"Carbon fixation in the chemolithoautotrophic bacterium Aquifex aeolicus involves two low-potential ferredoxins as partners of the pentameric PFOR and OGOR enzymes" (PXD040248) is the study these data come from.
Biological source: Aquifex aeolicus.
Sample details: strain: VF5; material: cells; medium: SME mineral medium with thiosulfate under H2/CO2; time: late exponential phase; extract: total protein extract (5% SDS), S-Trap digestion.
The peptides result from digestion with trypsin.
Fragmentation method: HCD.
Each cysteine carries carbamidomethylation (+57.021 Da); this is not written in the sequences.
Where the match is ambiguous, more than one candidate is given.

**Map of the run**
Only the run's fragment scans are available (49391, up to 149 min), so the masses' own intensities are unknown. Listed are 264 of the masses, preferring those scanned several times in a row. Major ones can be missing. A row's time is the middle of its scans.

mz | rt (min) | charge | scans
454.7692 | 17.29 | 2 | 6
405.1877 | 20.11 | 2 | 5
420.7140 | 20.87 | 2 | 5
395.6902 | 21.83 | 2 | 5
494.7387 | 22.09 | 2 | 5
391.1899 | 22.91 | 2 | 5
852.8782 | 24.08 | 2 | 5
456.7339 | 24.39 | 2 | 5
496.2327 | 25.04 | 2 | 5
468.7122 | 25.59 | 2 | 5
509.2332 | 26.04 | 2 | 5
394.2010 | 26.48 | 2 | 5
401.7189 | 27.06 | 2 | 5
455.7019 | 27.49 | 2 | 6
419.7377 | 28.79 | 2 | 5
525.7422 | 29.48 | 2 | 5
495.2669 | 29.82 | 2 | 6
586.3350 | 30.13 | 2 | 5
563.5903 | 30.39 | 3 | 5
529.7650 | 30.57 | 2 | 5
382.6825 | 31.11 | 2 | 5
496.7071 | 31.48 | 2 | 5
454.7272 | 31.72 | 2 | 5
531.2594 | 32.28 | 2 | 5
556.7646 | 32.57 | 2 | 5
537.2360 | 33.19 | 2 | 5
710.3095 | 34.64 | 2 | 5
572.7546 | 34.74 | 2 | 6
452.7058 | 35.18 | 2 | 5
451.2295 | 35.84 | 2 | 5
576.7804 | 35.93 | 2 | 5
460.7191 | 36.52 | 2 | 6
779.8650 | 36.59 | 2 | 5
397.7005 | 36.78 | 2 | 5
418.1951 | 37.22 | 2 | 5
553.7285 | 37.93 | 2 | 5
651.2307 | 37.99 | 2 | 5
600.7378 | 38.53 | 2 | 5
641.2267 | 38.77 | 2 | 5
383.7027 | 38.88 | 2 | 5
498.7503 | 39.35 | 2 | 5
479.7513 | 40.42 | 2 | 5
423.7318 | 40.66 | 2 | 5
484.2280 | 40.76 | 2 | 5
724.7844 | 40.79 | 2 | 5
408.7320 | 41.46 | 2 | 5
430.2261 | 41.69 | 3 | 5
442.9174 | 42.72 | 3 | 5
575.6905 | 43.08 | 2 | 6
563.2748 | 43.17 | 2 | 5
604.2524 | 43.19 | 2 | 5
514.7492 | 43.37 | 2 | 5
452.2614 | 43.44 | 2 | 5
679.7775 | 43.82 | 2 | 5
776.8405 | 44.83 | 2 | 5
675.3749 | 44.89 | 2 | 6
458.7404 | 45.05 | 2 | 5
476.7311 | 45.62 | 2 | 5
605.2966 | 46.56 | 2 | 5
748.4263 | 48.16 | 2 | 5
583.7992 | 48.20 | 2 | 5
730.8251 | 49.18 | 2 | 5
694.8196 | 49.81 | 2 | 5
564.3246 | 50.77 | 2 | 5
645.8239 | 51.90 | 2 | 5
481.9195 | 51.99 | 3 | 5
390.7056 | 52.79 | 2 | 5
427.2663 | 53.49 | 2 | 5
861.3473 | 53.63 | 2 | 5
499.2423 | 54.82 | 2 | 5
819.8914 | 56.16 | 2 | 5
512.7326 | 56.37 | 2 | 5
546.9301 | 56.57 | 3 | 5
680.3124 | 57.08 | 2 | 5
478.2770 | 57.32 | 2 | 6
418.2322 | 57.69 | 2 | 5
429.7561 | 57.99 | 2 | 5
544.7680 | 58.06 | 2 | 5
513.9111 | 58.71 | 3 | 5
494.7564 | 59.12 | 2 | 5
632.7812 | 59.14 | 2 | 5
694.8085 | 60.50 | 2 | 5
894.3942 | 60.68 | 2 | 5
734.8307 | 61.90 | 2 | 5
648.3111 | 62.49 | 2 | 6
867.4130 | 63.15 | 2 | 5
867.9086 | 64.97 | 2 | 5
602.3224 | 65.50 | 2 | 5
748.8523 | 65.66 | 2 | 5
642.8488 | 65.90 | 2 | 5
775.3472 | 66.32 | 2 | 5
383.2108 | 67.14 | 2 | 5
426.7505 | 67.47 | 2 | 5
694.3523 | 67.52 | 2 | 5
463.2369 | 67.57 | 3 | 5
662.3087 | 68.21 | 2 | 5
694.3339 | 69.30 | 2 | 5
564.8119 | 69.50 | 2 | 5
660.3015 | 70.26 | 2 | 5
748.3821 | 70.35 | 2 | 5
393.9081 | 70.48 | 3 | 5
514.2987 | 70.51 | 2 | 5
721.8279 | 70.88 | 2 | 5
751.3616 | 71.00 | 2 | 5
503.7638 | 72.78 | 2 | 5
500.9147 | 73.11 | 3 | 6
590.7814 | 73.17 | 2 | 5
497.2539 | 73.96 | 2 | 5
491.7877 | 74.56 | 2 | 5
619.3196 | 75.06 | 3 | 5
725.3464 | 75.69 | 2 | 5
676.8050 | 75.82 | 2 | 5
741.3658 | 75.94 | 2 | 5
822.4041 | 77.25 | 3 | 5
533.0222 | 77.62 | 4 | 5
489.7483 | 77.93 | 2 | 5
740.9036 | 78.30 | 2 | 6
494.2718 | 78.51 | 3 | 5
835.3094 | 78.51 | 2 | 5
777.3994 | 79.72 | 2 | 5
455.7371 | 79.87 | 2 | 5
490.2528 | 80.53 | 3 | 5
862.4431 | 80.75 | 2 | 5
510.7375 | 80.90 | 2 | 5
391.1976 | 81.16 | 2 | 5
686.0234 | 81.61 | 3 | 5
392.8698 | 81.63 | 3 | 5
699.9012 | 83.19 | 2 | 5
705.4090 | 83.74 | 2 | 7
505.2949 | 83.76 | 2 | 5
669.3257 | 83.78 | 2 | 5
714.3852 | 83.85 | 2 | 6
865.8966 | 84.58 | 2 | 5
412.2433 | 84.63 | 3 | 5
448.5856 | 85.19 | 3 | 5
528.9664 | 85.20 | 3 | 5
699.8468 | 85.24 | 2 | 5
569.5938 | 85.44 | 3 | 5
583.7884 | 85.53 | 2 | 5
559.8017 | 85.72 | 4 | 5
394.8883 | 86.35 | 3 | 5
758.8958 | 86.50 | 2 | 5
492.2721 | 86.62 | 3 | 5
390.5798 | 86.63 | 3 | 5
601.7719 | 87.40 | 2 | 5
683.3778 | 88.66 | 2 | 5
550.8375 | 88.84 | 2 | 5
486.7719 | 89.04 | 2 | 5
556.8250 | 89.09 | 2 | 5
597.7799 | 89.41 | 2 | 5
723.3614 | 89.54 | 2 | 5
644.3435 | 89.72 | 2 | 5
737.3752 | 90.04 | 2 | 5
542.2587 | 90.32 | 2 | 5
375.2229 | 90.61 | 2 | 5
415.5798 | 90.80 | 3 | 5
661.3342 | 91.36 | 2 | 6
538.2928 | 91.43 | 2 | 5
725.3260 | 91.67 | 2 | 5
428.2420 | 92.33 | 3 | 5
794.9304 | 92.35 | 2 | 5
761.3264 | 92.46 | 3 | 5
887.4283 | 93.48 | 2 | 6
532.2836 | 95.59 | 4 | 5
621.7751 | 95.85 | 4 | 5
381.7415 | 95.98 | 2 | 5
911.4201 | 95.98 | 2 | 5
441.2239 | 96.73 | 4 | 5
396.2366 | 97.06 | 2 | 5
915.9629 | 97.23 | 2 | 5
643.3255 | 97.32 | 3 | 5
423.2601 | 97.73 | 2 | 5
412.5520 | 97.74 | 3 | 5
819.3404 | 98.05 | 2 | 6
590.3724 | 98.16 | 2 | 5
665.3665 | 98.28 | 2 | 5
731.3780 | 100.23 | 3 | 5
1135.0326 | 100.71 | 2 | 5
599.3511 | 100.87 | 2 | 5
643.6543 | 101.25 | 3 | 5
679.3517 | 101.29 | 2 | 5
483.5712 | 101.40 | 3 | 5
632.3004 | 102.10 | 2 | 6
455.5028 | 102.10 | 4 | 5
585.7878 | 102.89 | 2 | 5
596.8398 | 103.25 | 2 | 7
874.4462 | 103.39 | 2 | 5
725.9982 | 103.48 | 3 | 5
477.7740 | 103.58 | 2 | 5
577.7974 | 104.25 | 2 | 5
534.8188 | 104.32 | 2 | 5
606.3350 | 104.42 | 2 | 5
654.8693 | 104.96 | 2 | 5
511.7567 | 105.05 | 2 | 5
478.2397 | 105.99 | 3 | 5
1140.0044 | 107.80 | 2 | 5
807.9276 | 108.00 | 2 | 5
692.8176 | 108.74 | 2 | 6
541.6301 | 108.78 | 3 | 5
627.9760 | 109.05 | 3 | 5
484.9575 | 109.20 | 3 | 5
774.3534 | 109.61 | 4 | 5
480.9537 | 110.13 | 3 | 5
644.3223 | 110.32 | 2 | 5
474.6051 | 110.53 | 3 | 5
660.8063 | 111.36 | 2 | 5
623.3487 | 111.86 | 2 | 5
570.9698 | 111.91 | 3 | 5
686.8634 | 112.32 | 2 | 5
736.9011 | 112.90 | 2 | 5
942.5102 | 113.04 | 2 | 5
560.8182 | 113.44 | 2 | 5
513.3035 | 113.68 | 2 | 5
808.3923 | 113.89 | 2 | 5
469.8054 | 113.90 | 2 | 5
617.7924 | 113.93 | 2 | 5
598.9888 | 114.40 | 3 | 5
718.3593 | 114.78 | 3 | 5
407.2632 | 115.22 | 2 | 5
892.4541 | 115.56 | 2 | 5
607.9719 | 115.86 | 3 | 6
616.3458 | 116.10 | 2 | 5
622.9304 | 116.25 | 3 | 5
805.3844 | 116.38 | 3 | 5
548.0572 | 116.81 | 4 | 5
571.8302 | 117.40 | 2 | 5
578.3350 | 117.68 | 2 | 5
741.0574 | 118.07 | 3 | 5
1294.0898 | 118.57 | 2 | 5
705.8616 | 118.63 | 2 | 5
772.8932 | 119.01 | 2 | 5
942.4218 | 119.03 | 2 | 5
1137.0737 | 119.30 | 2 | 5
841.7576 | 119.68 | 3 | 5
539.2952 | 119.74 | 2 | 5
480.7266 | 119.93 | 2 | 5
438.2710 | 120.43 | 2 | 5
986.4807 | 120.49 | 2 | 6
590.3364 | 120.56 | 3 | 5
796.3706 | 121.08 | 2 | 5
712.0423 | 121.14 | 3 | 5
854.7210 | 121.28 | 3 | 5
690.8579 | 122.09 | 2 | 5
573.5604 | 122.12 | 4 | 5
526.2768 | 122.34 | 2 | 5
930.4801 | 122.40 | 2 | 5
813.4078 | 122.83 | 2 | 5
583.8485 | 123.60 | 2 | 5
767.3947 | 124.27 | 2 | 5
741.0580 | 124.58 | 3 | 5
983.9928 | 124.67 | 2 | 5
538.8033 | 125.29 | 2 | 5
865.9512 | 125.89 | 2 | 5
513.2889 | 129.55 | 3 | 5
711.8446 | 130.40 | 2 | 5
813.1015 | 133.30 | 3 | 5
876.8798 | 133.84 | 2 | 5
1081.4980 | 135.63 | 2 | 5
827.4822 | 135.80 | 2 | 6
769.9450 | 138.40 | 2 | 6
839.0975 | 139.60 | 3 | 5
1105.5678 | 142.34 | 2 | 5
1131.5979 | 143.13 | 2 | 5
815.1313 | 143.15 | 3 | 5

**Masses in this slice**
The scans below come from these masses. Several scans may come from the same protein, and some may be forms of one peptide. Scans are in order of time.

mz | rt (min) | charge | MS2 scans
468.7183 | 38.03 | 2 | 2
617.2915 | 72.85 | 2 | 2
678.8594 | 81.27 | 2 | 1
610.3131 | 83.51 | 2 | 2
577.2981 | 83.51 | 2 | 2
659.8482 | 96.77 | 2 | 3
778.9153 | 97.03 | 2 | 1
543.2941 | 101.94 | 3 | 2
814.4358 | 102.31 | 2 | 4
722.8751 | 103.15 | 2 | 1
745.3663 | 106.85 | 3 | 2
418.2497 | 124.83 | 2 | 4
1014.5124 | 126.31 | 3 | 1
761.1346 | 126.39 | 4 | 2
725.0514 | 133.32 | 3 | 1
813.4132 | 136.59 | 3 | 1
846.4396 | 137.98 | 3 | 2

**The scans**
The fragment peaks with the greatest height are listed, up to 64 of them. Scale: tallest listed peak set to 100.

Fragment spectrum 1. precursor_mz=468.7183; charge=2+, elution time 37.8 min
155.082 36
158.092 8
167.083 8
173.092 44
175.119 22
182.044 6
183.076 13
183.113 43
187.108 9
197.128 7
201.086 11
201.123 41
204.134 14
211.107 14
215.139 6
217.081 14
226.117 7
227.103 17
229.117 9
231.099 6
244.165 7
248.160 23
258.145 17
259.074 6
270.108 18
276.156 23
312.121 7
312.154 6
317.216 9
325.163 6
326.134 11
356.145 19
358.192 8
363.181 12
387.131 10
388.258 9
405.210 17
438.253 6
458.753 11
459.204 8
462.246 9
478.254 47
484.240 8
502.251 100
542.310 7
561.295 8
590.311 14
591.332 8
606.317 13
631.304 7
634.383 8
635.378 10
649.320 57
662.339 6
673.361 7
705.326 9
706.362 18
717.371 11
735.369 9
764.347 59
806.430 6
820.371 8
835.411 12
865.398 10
Best candidate: ATDFPEEK, almost certain
Explained peaks: 502.25 y4+; 764.35 y6+; 649.32 y5+; 173.09 b2+; 155.08 b2-H2O+; 276.16 y2+; 356.15 int. PEE; 270.11 b3-H2O+; 258.15 y2-H2O+; 865.40 y7+; 484.24 y4-H2O+; 631.30 y5-H2O+; 325.16 y5++

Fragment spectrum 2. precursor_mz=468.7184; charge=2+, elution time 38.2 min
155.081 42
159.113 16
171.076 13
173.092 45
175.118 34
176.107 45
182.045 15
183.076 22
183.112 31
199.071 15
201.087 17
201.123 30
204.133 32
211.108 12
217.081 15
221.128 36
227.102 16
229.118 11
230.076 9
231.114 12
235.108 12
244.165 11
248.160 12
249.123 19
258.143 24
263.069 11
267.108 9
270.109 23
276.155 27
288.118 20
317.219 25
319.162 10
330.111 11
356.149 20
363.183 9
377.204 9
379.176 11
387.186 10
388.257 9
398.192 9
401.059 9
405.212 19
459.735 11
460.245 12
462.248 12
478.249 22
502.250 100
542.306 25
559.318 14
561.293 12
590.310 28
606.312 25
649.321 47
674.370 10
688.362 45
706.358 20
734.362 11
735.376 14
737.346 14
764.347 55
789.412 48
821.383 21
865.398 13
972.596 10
The same precursor as scan 1 and at about the same time. The peaks in common include that scan's b2+, y2+, y4+, y5+, y6+ and y7+.
Best candidate: ATDFPEEK, almost certain
Explained peaks: 502.25 y4+; 764.35 y6+; 649.32 y5+; 173.09 b2+; 155.08 b2-H2O+; 276.16 y2+; 258.14 y2-H2O+; 270.11 b3-H2O+; 288.12 b3+; 865.40 y7+; 387.19 y3-H2O+

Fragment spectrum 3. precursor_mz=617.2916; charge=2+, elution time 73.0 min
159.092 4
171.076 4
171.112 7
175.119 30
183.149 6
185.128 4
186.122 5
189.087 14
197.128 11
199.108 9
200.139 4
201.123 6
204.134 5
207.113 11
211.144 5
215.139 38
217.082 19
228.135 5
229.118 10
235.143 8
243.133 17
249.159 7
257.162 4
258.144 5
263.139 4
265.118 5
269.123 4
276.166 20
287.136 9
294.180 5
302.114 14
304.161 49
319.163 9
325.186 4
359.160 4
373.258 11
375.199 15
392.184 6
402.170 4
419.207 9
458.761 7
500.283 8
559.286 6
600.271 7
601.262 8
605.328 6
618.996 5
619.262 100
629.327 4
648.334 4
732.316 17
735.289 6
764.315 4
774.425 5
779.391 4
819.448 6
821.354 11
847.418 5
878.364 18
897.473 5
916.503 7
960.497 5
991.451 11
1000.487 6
Best candidate: EILGGDGCIGKD, highly likely
Explained peaks: 215.14 a2+; 878.36 y9+; 243.13 b2+; 991.45 y10+; 821.35 y8+; 319.16 y3+; 402.17 y8-H2O++; 764.32 y7+

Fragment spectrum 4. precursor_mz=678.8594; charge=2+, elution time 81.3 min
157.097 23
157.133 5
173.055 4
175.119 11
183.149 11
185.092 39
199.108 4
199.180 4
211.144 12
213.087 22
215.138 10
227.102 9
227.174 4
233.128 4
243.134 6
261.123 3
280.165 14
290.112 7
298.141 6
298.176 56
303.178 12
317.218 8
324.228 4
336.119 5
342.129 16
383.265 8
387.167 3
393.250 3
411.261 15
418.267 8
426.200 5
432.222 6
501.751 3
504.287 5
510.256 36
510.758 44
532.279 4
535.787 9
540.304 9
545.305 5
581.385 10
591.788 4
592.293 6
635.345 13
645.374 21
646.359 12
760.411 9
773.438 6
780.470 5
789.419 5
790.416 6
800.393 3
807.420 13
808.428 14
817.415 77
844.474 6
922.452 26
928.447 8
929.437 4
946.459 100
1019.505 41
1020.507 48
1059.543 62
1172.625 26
Best candidate: SPLLEGNTIEGAR, almost certain
Explained peaks: 946.46 y9+; 817.42 y8+; 1059.54 y10+; 298.18 b3+; 185.09 b2+; 1172.63 y11+; 157.10 a2+; 411.26 b4+; 280.17 b3-H2O+; 635.35 y12++; 646.36 y6+; 211.14 int. PL; 303.18 y3+; 183.15 int. PL-CO; 175.12 y1+; 215.14 int. TI; 540.30 b5+; 383.27 a4+; 928.45 y9-H2O+; 243.13 int. LE; 432.22 y4+; 545.31 y5+; 324.23 int. PLL; 199.18 int. LL-CO; 929.44 y9-NH3+; 227.17 int. LL; 393.25 b4-H2O+; 800.39 y8-NH3+

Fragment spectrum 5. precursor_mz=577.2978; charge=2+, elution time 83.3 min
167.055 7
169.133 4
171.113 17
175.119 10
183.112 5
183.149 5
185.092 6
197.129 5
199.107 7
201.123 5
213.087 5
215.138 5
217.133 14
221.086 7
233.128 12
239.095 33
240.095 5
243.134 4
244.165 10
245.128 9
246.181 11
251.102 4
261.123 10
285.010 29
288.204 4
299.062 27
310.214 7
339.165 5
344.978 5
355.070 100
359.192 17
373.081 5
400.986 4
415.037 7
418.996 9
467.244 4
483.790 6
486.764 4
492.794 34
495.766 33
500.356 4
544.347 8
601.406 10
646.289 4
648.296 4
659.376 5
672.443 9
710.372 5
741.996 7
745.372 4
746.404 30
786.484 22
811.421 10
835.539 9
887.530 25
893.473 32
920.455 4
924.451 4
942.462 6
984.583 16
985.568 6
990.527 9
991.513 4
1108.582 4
Best candidate: YPFSDAQVVK, almost certain
Explained peaks: 495.77 y9++; 893.47 y8+; 746.40 y7+; 233.13 a2+; 246.18 y2+; 261.12 b2+; 990.53 y9+; 544.35 y5+; 659.38 y6+; 486.76 y9-H2O++
Likely co-fragmented peptide: VAPTNATVLLR/2 at m/z 577.85, with 171.11 b2+; 175.12 y1+; 288.20 y2+; 500.36 y4+; 601.41 y5+; 672.44 y6+; 786.48 y7+; 887.53 y8+; 984.58 y9+

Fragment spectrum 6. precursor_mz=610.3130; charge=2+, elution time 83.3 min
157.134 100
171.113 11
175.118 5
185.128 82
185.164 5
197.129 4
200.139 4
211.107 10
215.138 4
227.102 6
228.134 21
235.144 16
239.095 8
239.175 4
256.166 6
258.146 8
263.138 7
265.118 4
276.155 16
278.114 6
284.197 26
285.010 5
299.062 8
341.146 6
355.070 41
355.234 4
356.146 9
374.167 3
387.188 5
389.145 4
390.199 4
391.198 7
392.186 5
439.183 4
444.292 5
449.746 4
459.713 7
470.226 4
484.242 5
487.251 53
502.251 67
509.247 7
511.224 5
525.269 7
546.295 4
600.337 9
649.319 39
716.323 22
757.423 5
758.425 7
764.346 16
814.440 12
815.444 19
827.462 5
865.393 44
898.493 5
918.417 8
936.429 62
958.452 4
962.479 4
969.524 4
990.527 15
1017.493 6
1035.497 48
Against scan 2, this peptide measures about 283.19 Da heavier. Shared peaks include that scan's y2+, y4+, y5+, y6+ and y7+.
Best candidate: AIVATDFPEEK, almost certain
Explained peaks: 157.13 a2+; 185.13 b2+; 502.25 y4+; 936.43 y8+; 1035.50 y9+; 865.39 y7+; 649.32 y5+; 284.20 b3+; 276.16 y2+; 764.35 y6+; 171.11 int. VA; 356.15 int. PEE; 258.15 y2-H2O+; 918.42 y8-H2O+; 459.71 y8-H2O++; 509.25 y9-H2O++; 1017.49 y9-H2O+; 227.10 int. PE; 387.19 y3-H2O+; 484.24 y4-H2O+; 355.23 b4+; 374.17 y6-NH3++

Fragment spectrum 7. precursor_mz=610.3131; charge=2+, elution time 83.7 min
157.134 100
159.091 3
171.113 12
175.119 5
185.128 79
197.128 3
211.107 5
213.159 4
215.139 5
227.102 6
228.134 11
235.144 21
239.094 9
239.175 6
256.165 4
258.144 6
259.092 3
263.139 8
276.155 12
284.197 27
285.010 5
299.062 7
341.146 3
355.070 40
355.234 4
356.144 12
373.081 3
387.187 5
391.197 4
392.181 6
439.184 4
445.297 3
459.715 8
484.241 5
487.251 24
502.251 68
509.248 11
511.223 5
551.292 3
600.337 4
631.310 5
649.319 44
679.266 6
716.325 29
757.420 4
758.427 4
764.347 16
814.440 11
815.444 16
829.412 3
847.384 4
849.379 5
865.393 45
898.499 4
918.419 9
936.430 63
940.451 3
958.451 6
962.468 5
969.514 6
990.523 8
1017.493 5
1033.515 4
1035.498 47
The same precursor as scan 6 and at about the same time. Shared peaks include scan 6's b4+, y2+, y4+, y5+, y6+, y7+, y8+ and y9+.
Best candidate: AIVATDFPEEK, almost certain
Explained peaks: 157.13 a2+; 185.13 b2+; 502.25 y4+; 936.43 y8+; 1035.50 y9+; 865.39 y7+; 649.32 y5+; 284.20 b3+; 764.35 y6+; 171.11 int. VA; 276.16 y2+; 356.14 int. PEE; 509.25 y9-H2O++; 918.42 y8-H2O+; 459.72 y8-H2O++; 227.10 int. PE; 258.14 y2-H2O+; 631.31 y5-H2O+; 484.24 y4-H2O+; 1017.49 y9-H2O+; 387.19 y3-H2O+; 355.23 b4+; 213.16 int. IV; 847.38 y7-H2O+; 259.09 int. EE

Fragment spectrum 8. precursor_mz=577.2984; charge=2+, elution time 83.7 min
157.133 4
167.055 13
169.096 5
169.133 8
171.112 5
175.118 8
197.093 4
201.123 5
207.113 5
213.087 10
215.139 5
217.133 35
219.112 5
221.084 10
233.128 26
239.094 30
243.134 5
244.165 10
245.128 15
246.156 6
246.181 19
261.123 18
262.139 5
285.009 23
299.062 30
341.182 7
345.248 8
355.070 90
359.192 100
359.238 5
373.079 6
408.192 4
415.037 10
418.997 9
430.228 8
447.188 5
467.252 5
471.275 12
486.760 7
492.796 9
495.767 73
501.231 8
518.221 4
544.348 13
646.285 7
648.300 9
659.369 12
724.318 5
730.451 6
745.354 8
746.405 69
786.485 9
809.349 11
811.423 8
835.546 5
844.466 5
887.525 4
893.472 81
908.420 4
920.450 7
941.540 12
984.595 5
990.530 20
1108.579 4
Same precursor as scan 5 and at about the same time. Recurring here: scan 5's b2+, y2+, y5+, y6+, y7+, y8+, y9+ and y9++.
Best candidate: YPFSDAQVVK, almost certain
Explained peaks: 893.47 y8+; 495.77 y9++; 746.41 y7+; 233.13 a2+; 990.53 y9+; 246.18 y2+; 261.12 b2+; 544.35 y5+; 659.37 y6+; 809.35 b7+; 345.25 y3+; 646.29 int. PFSDAQ; 486.76 y9-H2O++; 447.19 int. PFSD; 518.22 int. PFSDA; 408.19 b3+; 908.42 b8+

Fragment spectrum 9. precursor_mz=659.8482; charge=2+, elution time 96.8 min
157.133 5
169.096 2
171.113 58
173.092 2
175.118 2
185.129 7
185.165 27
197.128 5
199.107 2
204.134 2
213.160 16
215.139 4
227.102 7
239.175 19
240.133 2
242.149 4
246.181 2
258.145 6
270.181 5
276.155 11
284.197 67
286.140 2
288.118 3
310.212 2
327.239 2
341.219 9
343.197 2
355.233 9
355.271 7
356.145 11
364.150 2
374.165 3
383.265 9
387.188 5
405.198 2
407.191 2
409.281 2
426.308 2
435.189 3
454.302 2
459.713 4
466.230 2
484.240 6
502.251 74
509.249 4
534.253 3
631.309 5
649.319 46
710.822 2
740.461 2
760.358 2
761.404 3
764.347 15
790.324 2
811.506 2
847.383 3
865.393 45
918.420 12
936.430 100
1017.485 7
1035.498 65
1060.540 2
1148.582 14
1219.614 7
Compared with scan 7, this peptide measures about 99.07 Da heavier. Recurring here: scan 7's y2+, y4+, y5+, y6+, y7+, y8+ and y9+. Shifted by that mass: that scan's b2+ to 284.20 (b3+ here), b3+ to 383.27 (b4+ here), b4+ to 454.30 (b5+ here).
Best candidate: VAIVATDFPEEK, almost certain
Explained peaks: 936.43 y8+; 502.25 y4+; 284.20 b3+; 1035.50 y9+; 171.11 b2+; 649.32 y5+; 865.39 y7+; 185.17 int. IV-CO; 213.16 int. IV; 764.35 y6+; 1148.58 y10+; 918.42 y8-H2O+; 356.15 int. PEE; 276.16 y2+; 383.27 b4+; 355.23 int. AIVA; 227.10 int. PE; 1017.49 y9-H2O+; 355.27 a4+; 185.13 int. AI; 1219.61 y11+; 258.15 y2-H2O+; 484.24 y4-H2O+; 631.31 y5-H2O+; 387.19 y3-H2O+; 157.13 int. AI-CO; 509.25 y9-H2O++; 459.71 y8-H2O++; 435.19 int. ATDF; 288.12 int. ATD; 374.17 y6-NH3++; 847.38 y7-H2O+; 199.11 int. PE-CO; 454.30 b5+; 364.15 int. TDF; 426.31 a5+; 173.09 int. AT; 405.20 y3+

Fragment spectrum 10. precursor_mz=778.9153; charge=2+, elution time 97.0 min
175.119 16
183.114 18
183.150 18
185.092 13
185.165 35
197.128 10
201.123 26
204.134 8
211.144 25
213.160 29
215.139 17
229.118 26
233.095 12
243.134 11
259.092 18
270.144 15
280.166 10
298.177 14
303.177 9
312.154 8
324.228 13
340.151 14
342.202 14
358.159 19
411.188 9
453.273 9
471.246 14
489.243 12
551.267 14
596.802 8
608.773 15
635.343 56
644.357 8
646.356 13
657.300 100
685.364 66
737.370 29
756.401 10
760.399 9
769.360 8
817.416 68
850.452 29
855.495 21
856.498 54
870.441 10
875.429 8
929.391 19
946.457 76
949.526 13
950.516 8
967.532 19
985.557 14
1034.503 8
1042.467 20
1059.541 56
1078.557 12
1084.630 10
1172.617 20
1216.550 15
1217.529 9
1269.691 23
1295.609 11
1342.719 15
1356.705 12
Against scan 4, this peptide measures about 200.11 Da heavier. Shared peaks include that scan's y1+, y3+, y6+, y8+, y9+, y10+, y11+ and y12++.
Best candidate: VTSPLLEGNTIEGAR, almost certain
Explained peaks: 946.46 y9+; 817.42 y8+; 1059.54 y10+; 635.34 y12++; 201.12 b2+; 1269.69 y12+; 1172.62 y11+; 183.11 b2-H2O+; 175.12 y1+; 270.14 b3-H2O+; 298.18 int. SPL; 646.36 y6+; 324.23 int. PLL; 1356.71 y13+; 280.17 int. SPL-H2O; 760.40 y7+; 303.18 y3+; 453.27 int. PLLE

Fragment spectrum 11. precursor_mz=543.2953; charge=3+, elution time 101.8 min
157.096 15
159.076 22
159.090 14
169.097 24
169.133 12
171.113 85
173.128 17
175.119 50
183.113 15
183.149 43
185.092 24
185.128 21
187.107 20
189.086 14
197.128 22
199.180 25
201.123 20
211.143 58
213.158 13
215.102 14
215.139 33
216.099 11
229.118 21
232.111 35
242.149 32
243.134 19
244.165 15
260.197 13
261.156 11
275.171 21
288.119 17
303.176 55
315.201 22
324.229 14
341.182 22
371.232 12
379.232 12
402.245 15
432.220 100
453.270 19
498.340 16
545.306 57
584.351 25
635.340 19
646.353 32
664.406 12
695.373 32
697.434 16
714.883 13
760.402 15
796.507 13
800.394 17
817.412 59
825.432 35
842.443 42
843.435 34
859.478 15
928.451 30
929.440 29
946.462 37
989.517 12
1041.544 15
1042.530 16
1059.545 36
Relative to scan 10, this peptide measures about 71.05 Da heavier. The peaks in common include scan 10's y1+, y3+, y6+, y7+, y8+, y9+, y10+ and y12++.
Best candidate: AVTSPLLEGNTIEGAR, almost certain
Explained peaks: 432.22 y4+; 171.11 b2+; 817.41 y8+; 211.14 int. PL; 545.31 y5+; 303.18 y3+; 175.12 y1+; 183.15 int. PL-CO; 946.46 y9+; 1059.55 y10+; 215.14 int. TI; 646.35 y6+; 928.45 y9-H2O+; 929.44 y9-NH3+; 185.09 int. SP; 197.13 int. TI-H2O; 341.18 b4-H2O+; 201.12 int. VT; 243.13 int. LE; 453.27 int. PLLE; 635.34 y12++; 800.39 y8-NH3+; 173.13 int. VT-CO; 1042.53 y10-NH3+; 760.40 y7+; 1041.54 y10-H2O+; 157.10 int. SP-CO; 183.11 int. VT-H2O; 244.17 a3+; 324.23 int. PLL; 189.09 int. TS; 664.41 b7-H2O+; 216.10 int. NT

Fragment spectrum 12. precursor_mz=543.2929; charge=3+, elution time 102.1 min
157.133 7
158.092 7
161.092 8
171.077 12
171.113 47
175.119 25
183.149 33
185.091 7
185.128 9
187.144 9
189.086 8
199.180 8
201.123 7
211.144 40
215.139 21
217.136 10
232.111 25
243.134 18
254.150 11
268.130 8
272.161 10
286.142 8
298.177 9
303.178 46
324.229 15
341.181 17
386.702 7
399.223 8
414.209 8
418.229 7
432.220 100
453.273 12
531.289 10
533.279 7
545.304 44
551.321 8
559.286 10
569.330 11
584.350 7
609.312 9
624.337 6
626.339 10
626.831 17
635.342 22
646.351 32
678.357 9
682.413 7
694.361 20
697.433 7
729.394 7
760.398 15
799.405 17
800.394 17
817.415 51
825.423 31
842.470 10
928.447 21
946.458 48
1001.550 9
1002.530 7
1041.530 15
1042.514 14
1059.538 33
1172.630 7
Same precursor as scan 11 and at about the same time. Recurring here: that scan's y4+, y5+, y6+, y7+, y8+, y9+, y10+ and y12++.
Best candidate: AVTSPLLEGNTIEGAR, almost certain
Explained peaks: 432.22 y4+; 817.42 y8+; 946.46 y9+; 171.11 b2+; 303.18 y3+; 545.30 y5+; 211.14 int. PL; 1059.54 y10+; 183.15 int. PL-CO; 646.35 y6+; 175.12 y1+; 635.34 y12++; 215.14 int. TI; 928.45 y9-H2O+; 243.13 int. LE; 341.18 b4-H2O+; 800.39 y8-NH3+; 626.83 y12-NH3++; 799.41 y8-H2O+; 324.23 int. PLL; 1041.53 y10-H2O+; 760.40 y7+; 1042.51 y10-NH3+; 171.08 int. TS-H2O; 453.27 int. PLLE; 254.15 b3-H2O+; 569.33 b6+; 626.34 y12-H2O++; 272.16 b3+; 298.18 int. SPL; 187.14 int. TI-CO; 189.09 int. TS; 399.22 int. TSPL; 414.21 y4-H2O+; 268.13 int. TSP-H2O; 551.32 b6-H2O+; 286.14 int. TSP; 161.09 int. TS-CO; 201.12 int. VT; 1172.63 y11+; 185.09 int. SP; 682.41 b7+; 158.09 y1-NH3+; 624.34 int. PLLEGN

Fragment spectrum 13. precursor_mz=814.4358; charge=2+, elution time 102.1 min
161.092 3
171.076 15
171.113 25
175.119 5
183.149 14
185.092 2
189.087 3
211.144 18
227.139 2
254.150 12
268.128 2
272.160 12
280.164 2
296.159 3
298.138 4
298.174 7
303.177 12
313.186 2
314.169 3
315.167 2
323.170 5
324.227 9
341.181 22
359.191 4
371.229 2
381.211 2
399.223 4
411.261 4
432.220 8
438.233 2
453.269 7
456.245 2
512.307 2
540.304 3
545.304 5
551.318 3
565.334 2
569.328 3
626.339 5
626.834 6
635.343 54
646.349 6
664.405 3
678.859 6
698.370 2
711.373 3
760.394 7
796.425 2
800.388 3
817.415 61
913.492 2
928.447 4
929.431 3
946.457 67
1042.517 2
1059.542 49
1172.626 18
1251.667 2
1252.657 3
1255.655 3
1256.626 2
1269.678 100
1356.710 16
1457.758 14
Same neutral mass as scan 12, in a different charge state and at about the same time. The peaks in common include scan 12's y5+, y6+, y7+, y8+, y9+, y10+, y11+ and y12++.
Best candidate: AVTSPLLEGNTIEGAR, almost certain
Explained peaks: 1269.68 y12+; 946.46 y9+; 817.42 y8+; 635.34 y12++; 1059.54 y10+; 171.11 b2+; 341.18 b4-H2O+; 211.14 int. PL; 1172.63 y11+; 1356.71 y13+; 171.08 int. TS-H2O; 1457.76 y14+; 183.15 int. PL-CO; 303.18 y3+; 254.15 b3-H2O+; 272.16 b3+; 324.23 int. PLL; 432.22 y4+; 453.27 int. PLLE; 760.39 y7+; 298.17 int. SPL; 646.35 y6+; 678.86 y13++; 626.83 y12-NH3++; 175.12 y1+; 626.34 y12-H2O++; 545.30 y5+; 928.45 y9-H2O+; 359.19 b4+; 411.26 int. SPLL; 399.22 int. TSPL; 1252.66 y12-NH3+; 569.33 b6+; 929.43 y9-NH3+; 551.32 b6-H2O+; 161.09 int. TS-CO; 189.09 int. TS; 664.41 b7-H2O+; 800.39 y8-NH3+; 438.23 b5-H2O+; 1251.67 y12-H2O+; 456.25 b5+; 185.09 int. SP; 280.16 int. SPL-H2O; 1042.52 y10-NH3+

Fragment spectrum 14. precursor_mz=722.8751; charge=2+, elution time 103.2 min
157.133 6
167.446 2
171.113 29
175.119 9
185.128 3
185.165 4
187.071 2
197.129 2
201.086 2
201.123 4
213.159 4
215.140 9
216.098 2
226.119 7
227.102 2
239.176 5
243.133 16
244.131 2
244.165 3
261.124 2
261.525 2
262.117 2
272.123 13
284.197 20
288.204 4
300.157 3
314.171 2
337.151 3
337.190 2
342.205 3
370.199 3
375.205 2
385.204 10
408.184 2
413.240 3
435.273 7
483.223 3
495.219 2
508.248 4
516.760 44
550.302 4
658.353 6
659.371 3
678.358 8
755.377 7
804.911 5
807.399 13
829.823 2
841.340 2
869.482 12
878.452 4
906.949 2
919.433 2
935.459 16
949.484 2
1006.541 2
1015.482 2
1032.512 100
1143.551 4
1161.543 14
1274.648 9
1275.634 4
Best candidate: AVLEPQEQDFIR, almost certain
Explained peaks: 1032.51 y8+; 516.76 y8++; 171.11 b2+; 284.20 b3+; 243.13 int. LE; 935.46 y7+; 807.40 y6+; 175.12 y1+; 1274.65 y10+; 215.14 int. LE-CO; 678.36 y5+; 226.12 int. PQ; 435.27 y3+; 550.30 y4+; 288.20 y2+; 1143.55 y9-H2O+; 185.17 int. VL-CO; 508.25 y8-NH3++; 213.16 int. VL; 413.24 b4+; 342.21 int. VLE; 483.22 int. PQEQ; 1015.48 y8-NH3+; 227.10 int. EP

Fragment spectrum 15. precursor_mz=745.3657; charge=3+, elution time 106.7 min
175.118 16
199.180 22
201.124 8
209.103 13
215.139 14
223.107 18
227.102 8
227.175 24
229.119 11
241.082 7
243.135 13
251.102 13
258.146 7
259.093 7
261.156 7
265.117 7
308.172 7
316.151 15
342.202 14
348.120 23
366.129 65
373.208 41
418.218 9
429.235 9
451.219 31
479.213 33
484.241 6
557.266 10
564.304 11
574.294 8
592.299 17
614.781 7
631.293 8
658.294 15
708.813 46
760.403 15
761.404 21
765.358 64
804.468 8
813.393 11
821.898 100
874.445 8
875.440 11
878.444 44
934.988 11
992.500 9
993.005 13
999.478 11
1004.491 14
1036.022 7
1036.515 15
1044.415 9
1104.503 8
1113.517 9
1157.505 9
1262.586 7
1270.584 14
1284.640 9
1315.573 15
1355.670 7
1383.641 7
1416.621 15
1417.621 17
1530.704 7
Best candidate: YSDLIILTSDNPRDEEPEK, almost certain
Explained peaks: 821.90 y14++; 366.13 b3+; 765.36 y13++; 708.81 y12++; 878.44 y15++; 373.21 y3+; 479.21 b4+; 451.22 a4+; 227.18 int. LI; 348.12 b3-H2O+; 199.18 int. LI-CO; 223.11 a2+; 592.30 b5+; 1417.62 y12+ iso1; 1416.62 y12+; 1315.57 y11+; 316.15 y5++; 658.29 y11++; 342.20 int. DLI; 215.14 int. LT; 993.01 y17++ iso1; 251.10 b2+; 813.39 y14-NH3++; 229.12 int. DL; 934.99 y16++; 564.30 a5+; 999.48 y8+; 557.27 y9++; 429.24 int. SDLI; 1113.52 y9+; 992.50 y17++; 201.12 int. DL-CO; 227.10 int. EP; 631.29 y5+; 574.29 b5-H2O+; 259.09 int. EE; 1036.02 y18++; 241.08 int. EE-H2O; 614.78 y10++; 258.15 y2-H2O+; 484.24 y4-H2O+

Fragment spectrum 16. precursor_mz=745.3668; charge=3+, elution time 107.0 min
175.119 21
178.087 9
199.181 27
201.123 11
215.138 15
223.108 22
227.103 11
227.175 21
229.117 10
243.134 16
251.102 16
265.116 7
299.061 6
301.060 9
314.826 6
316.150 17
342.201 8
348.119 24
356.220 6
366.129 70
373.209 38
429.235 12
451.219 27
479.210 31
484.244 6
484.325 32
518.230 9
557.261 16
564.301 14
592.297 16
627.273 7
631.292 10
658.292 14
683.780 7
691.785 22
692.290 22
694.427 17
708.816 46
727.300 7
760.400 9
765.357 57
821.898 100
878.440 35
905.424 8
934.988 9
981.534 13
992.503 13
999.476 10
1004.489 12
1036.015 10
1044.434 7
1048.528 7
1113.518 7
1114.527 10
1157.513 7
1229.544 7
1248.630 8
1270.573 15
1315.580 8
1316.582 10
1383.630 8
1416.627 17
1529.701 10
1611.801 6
The same precursor as scan 15 and at about the same time. The peaks in common include scan 15's y12+, y12++, y13++, y14++, y15++, y16++, y17++ and y18++.
Best candidate: YSDLIILTSDNPRDEEPEK, almost certain
Explained peaks: 821.90 y14++; 366.13 b3+; 765.36 y13++; 708.82 y12++; 373.21 y3+; 878.44 y15++; 479.21 b4+; 199.18 int. LI-CO; 451.22 a4+; 348.12 b3-H2O+; 223.11 a2+; 227.18 int. LI; 1416.63 y12+; 316.15 y5++; 251.10 b2+; 557.26 y9++; 592.30 b5+; 215.14 int. LT; 658.29 y11++; 564.30 a5+; 992.50 y17++; 429.24 int. SDLI; 201.12 int. DL-CO; 227.10 int. EP; 229.12 int. DL; 1036.02 y18++; 1529.70 y13+; 631.29 y5+; 1316.58 y11+ iso1; 999.48 y8+; 1114.53 y9+ iso1; 934.99 y16++; 342.20 int. DLI; 1315.58 y11+; 1113.52 y9+; 627.27 int. PRDEE; 484.24 y4-H2O+

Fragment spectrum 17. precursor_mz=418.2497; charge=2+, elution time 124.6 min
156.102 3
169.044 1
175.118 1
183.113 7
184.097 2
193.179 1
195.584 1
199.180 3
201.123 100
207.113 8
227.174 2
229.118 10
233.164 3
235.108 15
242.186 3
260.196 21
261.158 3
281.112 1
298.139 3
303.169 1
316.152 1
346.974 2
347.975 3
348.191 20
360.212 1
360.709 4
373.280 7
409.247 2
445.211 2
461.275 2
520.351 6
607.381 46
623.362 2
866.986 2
Best candidate: DLSFILK, highly likely
Explained peaks: 201.12 a2+; 607.38 y5+; 260.20 y2+; 348.19 int. LSF; 235.11 int. SF; 229.12 b2+; 207.11 int. SF-CO; 373.28 y3+; 520.35 y4+; 261.16 int. FI; 298.14 b3-H2O+; 233.16 int. FI-CO; 242.19 y2-H2O+; 199.18 int. IL-CO; 445.21 b4-H2O+; 409.25 precursor-H2O++; 227.17 int. IL; 461.28 int. LSFI; 316.15 b3+

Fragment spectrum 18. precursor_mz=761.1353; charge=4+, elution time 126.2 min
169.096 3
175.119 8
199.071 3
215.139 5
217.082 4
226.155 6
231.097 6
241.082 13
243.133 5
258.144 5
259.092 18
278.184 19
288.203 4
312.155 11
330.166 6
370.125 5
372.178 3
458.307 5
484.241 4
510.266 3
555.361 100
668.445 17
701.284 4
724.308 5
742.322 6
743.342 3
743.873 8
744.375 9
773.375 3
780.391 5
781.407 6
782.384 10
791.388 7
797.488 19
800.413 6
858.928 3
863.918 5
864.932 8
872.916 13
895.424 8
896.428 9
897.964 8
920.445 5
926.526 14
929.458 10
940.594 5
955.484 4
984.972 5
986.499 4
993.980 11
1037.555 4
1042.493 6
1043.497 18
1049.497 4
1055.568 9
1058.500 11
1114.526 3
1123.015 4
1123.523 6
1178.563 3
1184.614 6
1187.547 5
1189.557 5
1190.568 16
Best candidate: EEPKEEPKPLSDTTYLEEEEIPAVIR, almost certain
Explained peaks: 555.36 y5+; 797.49 y7+; 278.18 y5++; 259.09 b2+; 668.45 y6+; 926.53 y8+; 241.08 b2-H2O+; 872.92 b15++; 1058.50 b18++; 993.98 b17++; 929.46 b16++; 782.38 b14-H2O++; 1055.57 y9+; 175.12 y1+; 791.39 b14++; 226.16 int. PK; 742.32 b6+; 1123.52 b19++ iso1; 231.10 a2+; 781.41 y13++; 1184.61 y10+; 258.14 int. KE; 243.13 int. LE; 458.31 y4+; 863.92 b15-H2O++; 724.31 b6-H2O+; 1187.55 b20++; 920.45 b16-H2O++; 984.97 b17-H2O++; 215.14 int. LE-CO; 1049.50 b18-H2O++; 217.08 int. DT; 484.24 b4+; 1037.56 y9-H2O+; 1123.02 b19++; 288.20 y2+; 169.10 int. PA; 199.07 int. DT-H2O; 372.18 int. LEE

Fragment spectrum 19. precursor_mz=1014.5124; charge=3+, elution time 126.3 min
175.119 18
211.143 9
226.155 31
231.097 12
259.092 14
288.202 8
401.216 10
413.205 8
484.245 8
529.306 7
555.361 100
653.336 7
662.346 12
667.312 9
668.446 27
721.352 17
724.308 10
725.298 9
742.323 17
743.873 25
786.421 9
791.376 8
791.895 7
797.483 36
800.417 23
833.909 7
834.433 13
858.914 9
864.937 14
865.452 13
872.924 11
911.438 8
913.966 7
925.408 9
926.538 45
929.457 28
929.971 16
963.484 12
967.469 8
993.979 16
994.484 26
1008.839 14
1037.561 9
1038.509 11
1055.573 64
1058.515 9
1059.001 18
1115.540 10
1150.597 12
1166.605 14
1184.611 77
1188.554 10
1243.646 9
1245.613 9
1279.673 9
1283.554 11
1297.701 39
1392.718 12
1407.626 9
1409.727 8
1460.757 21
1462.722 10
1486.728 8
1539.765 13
The same neutral mass as scan 18, in a different charge state and at about the same time. Shared peaks include that scan's y1+, y2+, y5+, y6+, y7+, y8+, y9+ and y10+.
Best candidate: EEPKEEPKPLSDTTYLEEEEIPAVIR, almost certain
Explained peaks: 555.36 y5+; 1184.61 y10+; 1055.57 y9+; 926.54 y8+; 1297.70 y11+; 797.48 y7+; 226.16 int. PK; 929.46 b16++; 668.45 y6+; 994.48 b17++ iso1; 1460.76 y12+; 175.12 y1+; 742.32 b6+; 993.98 b17++; 259.09 b2+; 1008.84 precursor-NH3+++; 1166.61 y10-H2O+; 1150.60 y20++; 231.10 a2+; 872.92 b15++; 1462.72 b13-H2O+; 724.31 b6-H2O+; 211.14 int. PL; 1058.52 b18++; 1037.56 y9-H2O+; 725.30 b6-NH3+; 1279.67 y11-H2O+; 288.20 y2+; 967.47 b8+; 484.25 b4+; 413.21 int. PLSD; 791.38 b14++

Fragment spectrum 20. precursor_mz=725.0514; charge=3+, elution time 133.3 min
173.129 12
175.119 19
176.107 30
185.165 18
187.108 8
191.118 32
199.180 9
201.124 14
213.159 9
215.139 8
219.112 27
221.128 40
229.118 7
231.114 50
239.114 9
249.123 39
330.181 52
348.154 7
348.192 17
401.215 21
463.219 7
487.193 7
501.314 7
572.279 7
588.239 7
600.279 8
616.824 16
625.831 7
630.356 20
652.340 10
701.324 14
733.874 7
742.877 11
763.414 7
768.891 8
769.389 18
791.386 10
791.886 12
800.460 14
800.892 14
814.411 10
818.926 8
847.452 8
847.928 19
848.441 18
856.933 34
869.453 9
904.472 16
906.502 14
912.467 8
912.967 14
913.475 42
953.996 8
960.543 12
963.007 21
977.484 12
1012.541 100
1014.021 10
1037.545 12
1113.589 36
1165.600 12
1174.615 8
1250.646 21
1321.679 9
Best candidate: FTVIIDYAHTPDAVENVLR, almost certain
Explained peaks: 1012.54 y9+; 330.18 b3-H2O+; 231.11 b2-H2O+; 913.48 y16++; 221.13 a2+; 249.12 b2+; 1113.59 y10+; 856.93 y15++; 1250.65 y11+; 963.01 y17++; 630.36 y5+; 175.12 y1+; 847.93 y15-H2O++; 185.17 int. VI-CO; 348.19 b3+; 616.82 y11-H2O++; 904.47 y16-H2O++; 201.12 int. TV; 800.46 y7+; 791.89 y14-H2O++ iso1; 173.13 int. TV-CO; 742.88 y13++; 652.34 y12-H2O++; 791.39 y14-H2O++; 239.11 int. HT; 213.16 int. VI; 1321.68 y12+; 954.00 y17-H2O++; 463.22 int. IDYA; 501.31 y4+; 733.87 y13-H2O++; 625.83 y11++; 229.12 int. ID; 487.19 int. DYAH

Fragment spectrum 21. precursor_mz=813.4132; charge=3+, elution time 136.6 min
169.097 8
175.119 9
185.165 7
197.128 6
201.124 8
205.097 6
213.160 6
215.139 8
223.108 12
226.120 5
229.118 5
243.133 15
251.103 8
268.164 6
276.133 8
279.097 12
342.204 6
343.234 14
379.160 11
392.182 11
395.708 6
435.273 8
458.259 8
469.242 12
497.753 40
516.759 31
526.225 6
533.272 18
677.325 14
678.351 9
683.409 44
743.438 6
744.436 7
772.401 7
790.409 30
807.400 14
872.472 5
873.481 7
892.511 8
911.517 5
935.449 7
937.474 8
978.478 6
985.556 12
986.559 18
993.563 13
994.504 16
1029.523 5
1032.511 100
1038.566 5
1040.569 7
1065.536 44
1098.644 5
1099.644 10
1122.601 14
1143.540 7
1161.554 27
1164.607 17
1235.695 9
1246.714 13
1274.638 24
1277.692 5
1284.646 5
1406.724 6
Compared with scan 14, the neutral mass is about 993.48 Da heavier. The peaks in common include that scan's y1+, y3+, y5+, y6+, y8+, y8++ and y10+. Shifted by that mass: scan 14's b2+ to 1164.61 (b11+ here), b3+ to 1277.69 (b12+ here), b4+ to 1406.72 (b13+ here).
Best candidate: HPEAEIIFGAVLEPQEQDFIR, almost certain
Explained peaks: 1032.51 y8+; 1065.54 b10+; 497.75 b9++; 516.76 y8++; 790.41 b7+; 1161.55 y9+; 1274.64 y10+; 533.27 b10++; 1164.61 b11+; 994.50 b9+; 243.13 int. EI; 677.33 b6+; 807.40 y6+; 469.24 b8++; 175.12 y1+; 678.35 y5+; 435.27 y3+; 215.14 int. EI-CO; 937.47 b8+; 276.13 int. FGA; 1143.54 y9-H2O+; 772.40 b7-H2O+; 185.17 int. VL-CO; 342.20 int. VLE; 205.10 int. FG; 213.16 int. VL; 1406.72 b13+; 395.71 b7++; 1029.52 y18-NH3++; 1277.69 b12+; 226.12 int. PQ

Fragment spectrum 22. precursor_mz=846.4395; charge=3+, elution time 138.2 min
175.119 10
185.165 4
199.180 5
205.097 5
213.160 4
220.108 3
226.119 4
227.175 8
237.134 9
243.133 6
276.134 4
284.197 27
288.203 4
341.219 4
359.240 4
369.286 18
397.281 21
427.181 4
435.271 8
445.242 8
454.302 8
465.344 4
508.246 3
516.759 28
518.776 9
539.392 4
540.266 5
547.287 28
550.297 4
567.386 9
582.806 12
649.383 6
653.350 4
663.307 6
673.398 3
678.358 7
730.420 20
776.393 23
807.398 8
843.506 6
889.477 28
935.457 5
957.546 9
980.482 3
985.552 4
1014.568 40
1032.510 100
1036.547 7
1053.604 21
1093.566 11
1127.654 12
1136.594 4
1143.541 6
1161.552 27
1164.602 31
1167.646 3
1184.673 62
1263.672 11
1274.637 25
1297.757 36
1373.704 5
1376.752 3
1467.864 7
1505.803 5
Compared with scan 21, the neutral mass is about 99.08 Da heavier. Shared peaks include that scan's y1+, y3+, y5+, y6+, y8+, y8++, y9+ and y10+. Moved by the same mass, divided by the ion's charge: that scan's b6+ to 776.39 (b7+ here), b7+ to 889.48 (b8+ here), b7++ to 445.24 (b8++ here), b8+ to 1036.55 (b9+ here), b8++ to 518.78 (b9++ here).
Best candidate: VHPEAEIIFGAVLEPQEQDFIR, almost certain
Explained peaks: 1032.51 y8+; 1164.60 b11+; 547.29 b10++; 889.48 b8+; 516.76 y8++; 1161.55 y9+; 284.20 int. AVL; 1274.64 y10+; 776.39 b7+; 582.81 b11++; 1263.67 b12+; 1093.57 b10+; 175.12 y1+; 237.13 b2+; 518.78 b9++; 227.18 int. II; 807.40 y6+; 435.27 y3+; 445.24 b8++; 1036.55 b9+; 678.36 y5+; 663.31 b6+; 1143.54 y9-H2O+; 243.13 int. EI; 199.18 int. II-CO; 1505.80 b14+; 935.46 y7+; 1373.70 y11+; 205.10 int. FG; 540.27 int. PEAEI; 276.13 int. FGA; 226.12 int. PQ; 288.20 y2+; 653.35 int. PEAEII; 427.18 int. PEAE; 550.30 y4+; 185.17 int. VL-CO; 213.16 int. VL; 341.22 int. GAVL; 1376.75 b13+; 508.25 y8-NH3++

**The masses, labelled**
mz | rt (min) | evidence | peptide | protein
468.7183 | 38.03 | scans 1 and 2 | ATDFPEEK | ftsZ
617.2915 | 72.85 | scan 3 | EILGGDGCIGKD | murE
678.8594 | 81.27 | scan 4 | SPLLEGNTIEGAR | ftsZ
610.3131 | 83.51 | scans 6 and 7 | AIVATDFPEEK | ftsZ
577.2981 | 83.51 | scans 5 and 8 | YPFSDAQVVK | murE
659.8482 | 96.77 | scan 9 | VAIVATDFPEEK | ftsZ
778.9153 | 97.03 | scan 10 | VTSPLLEGNTIEGAR | ftsZ
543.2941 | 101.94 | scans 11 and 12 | AVTSPLLEGNTIEGAR | ftsZ
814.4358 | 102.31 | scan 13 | AVTSPLLEGNTIEGAR | ftsZ
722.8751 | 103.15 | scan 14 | AVLEPQEQDFIR | ftsZ
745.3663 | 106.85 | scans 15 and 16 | YSDLIILTSDNPRDEEPEK | murE
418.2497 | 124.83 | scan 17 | DLSFILK | murE
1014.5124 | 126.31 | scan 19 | EEPKEEPKPLSDTTYLEEEEIPAVIR | ftsZ
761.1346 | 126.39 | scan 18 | EEPKEEPKPLSDTTYLEEEEIPAVIR | ftsZ
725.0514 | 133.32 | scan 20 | FTVIIDYAHTPDAVENVLR | murE
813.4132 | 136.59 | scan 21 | HPEAEIIFGAVLEPQEQDFIR | ftsZ
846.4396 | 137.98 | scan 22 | VHPEAEIIFGAVLEPQEQDFIR | ftsZ

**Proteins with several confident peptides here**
- Scans 1, 2, 4, 6, 7, 9, 10, 11, 12, 13, 14, 18, 19, 21 and 22: 10 peptides of Cell division protein FtsZ (ftsZ, O66809). These scans cover residues 240-255, 283-316 and 335-360 of its 367 residues.
- Scans 3, 5, 8, 15, 16, 17 and 20: 5 peptides of UDP-N-acetylmuramoyl-L-alanyl-D-glutamate--2,6-diaminopimelate ligase (murE, O67631). These scans cover residues 15-21, 334-352, 387-405 and 461-482 of its 482 residues.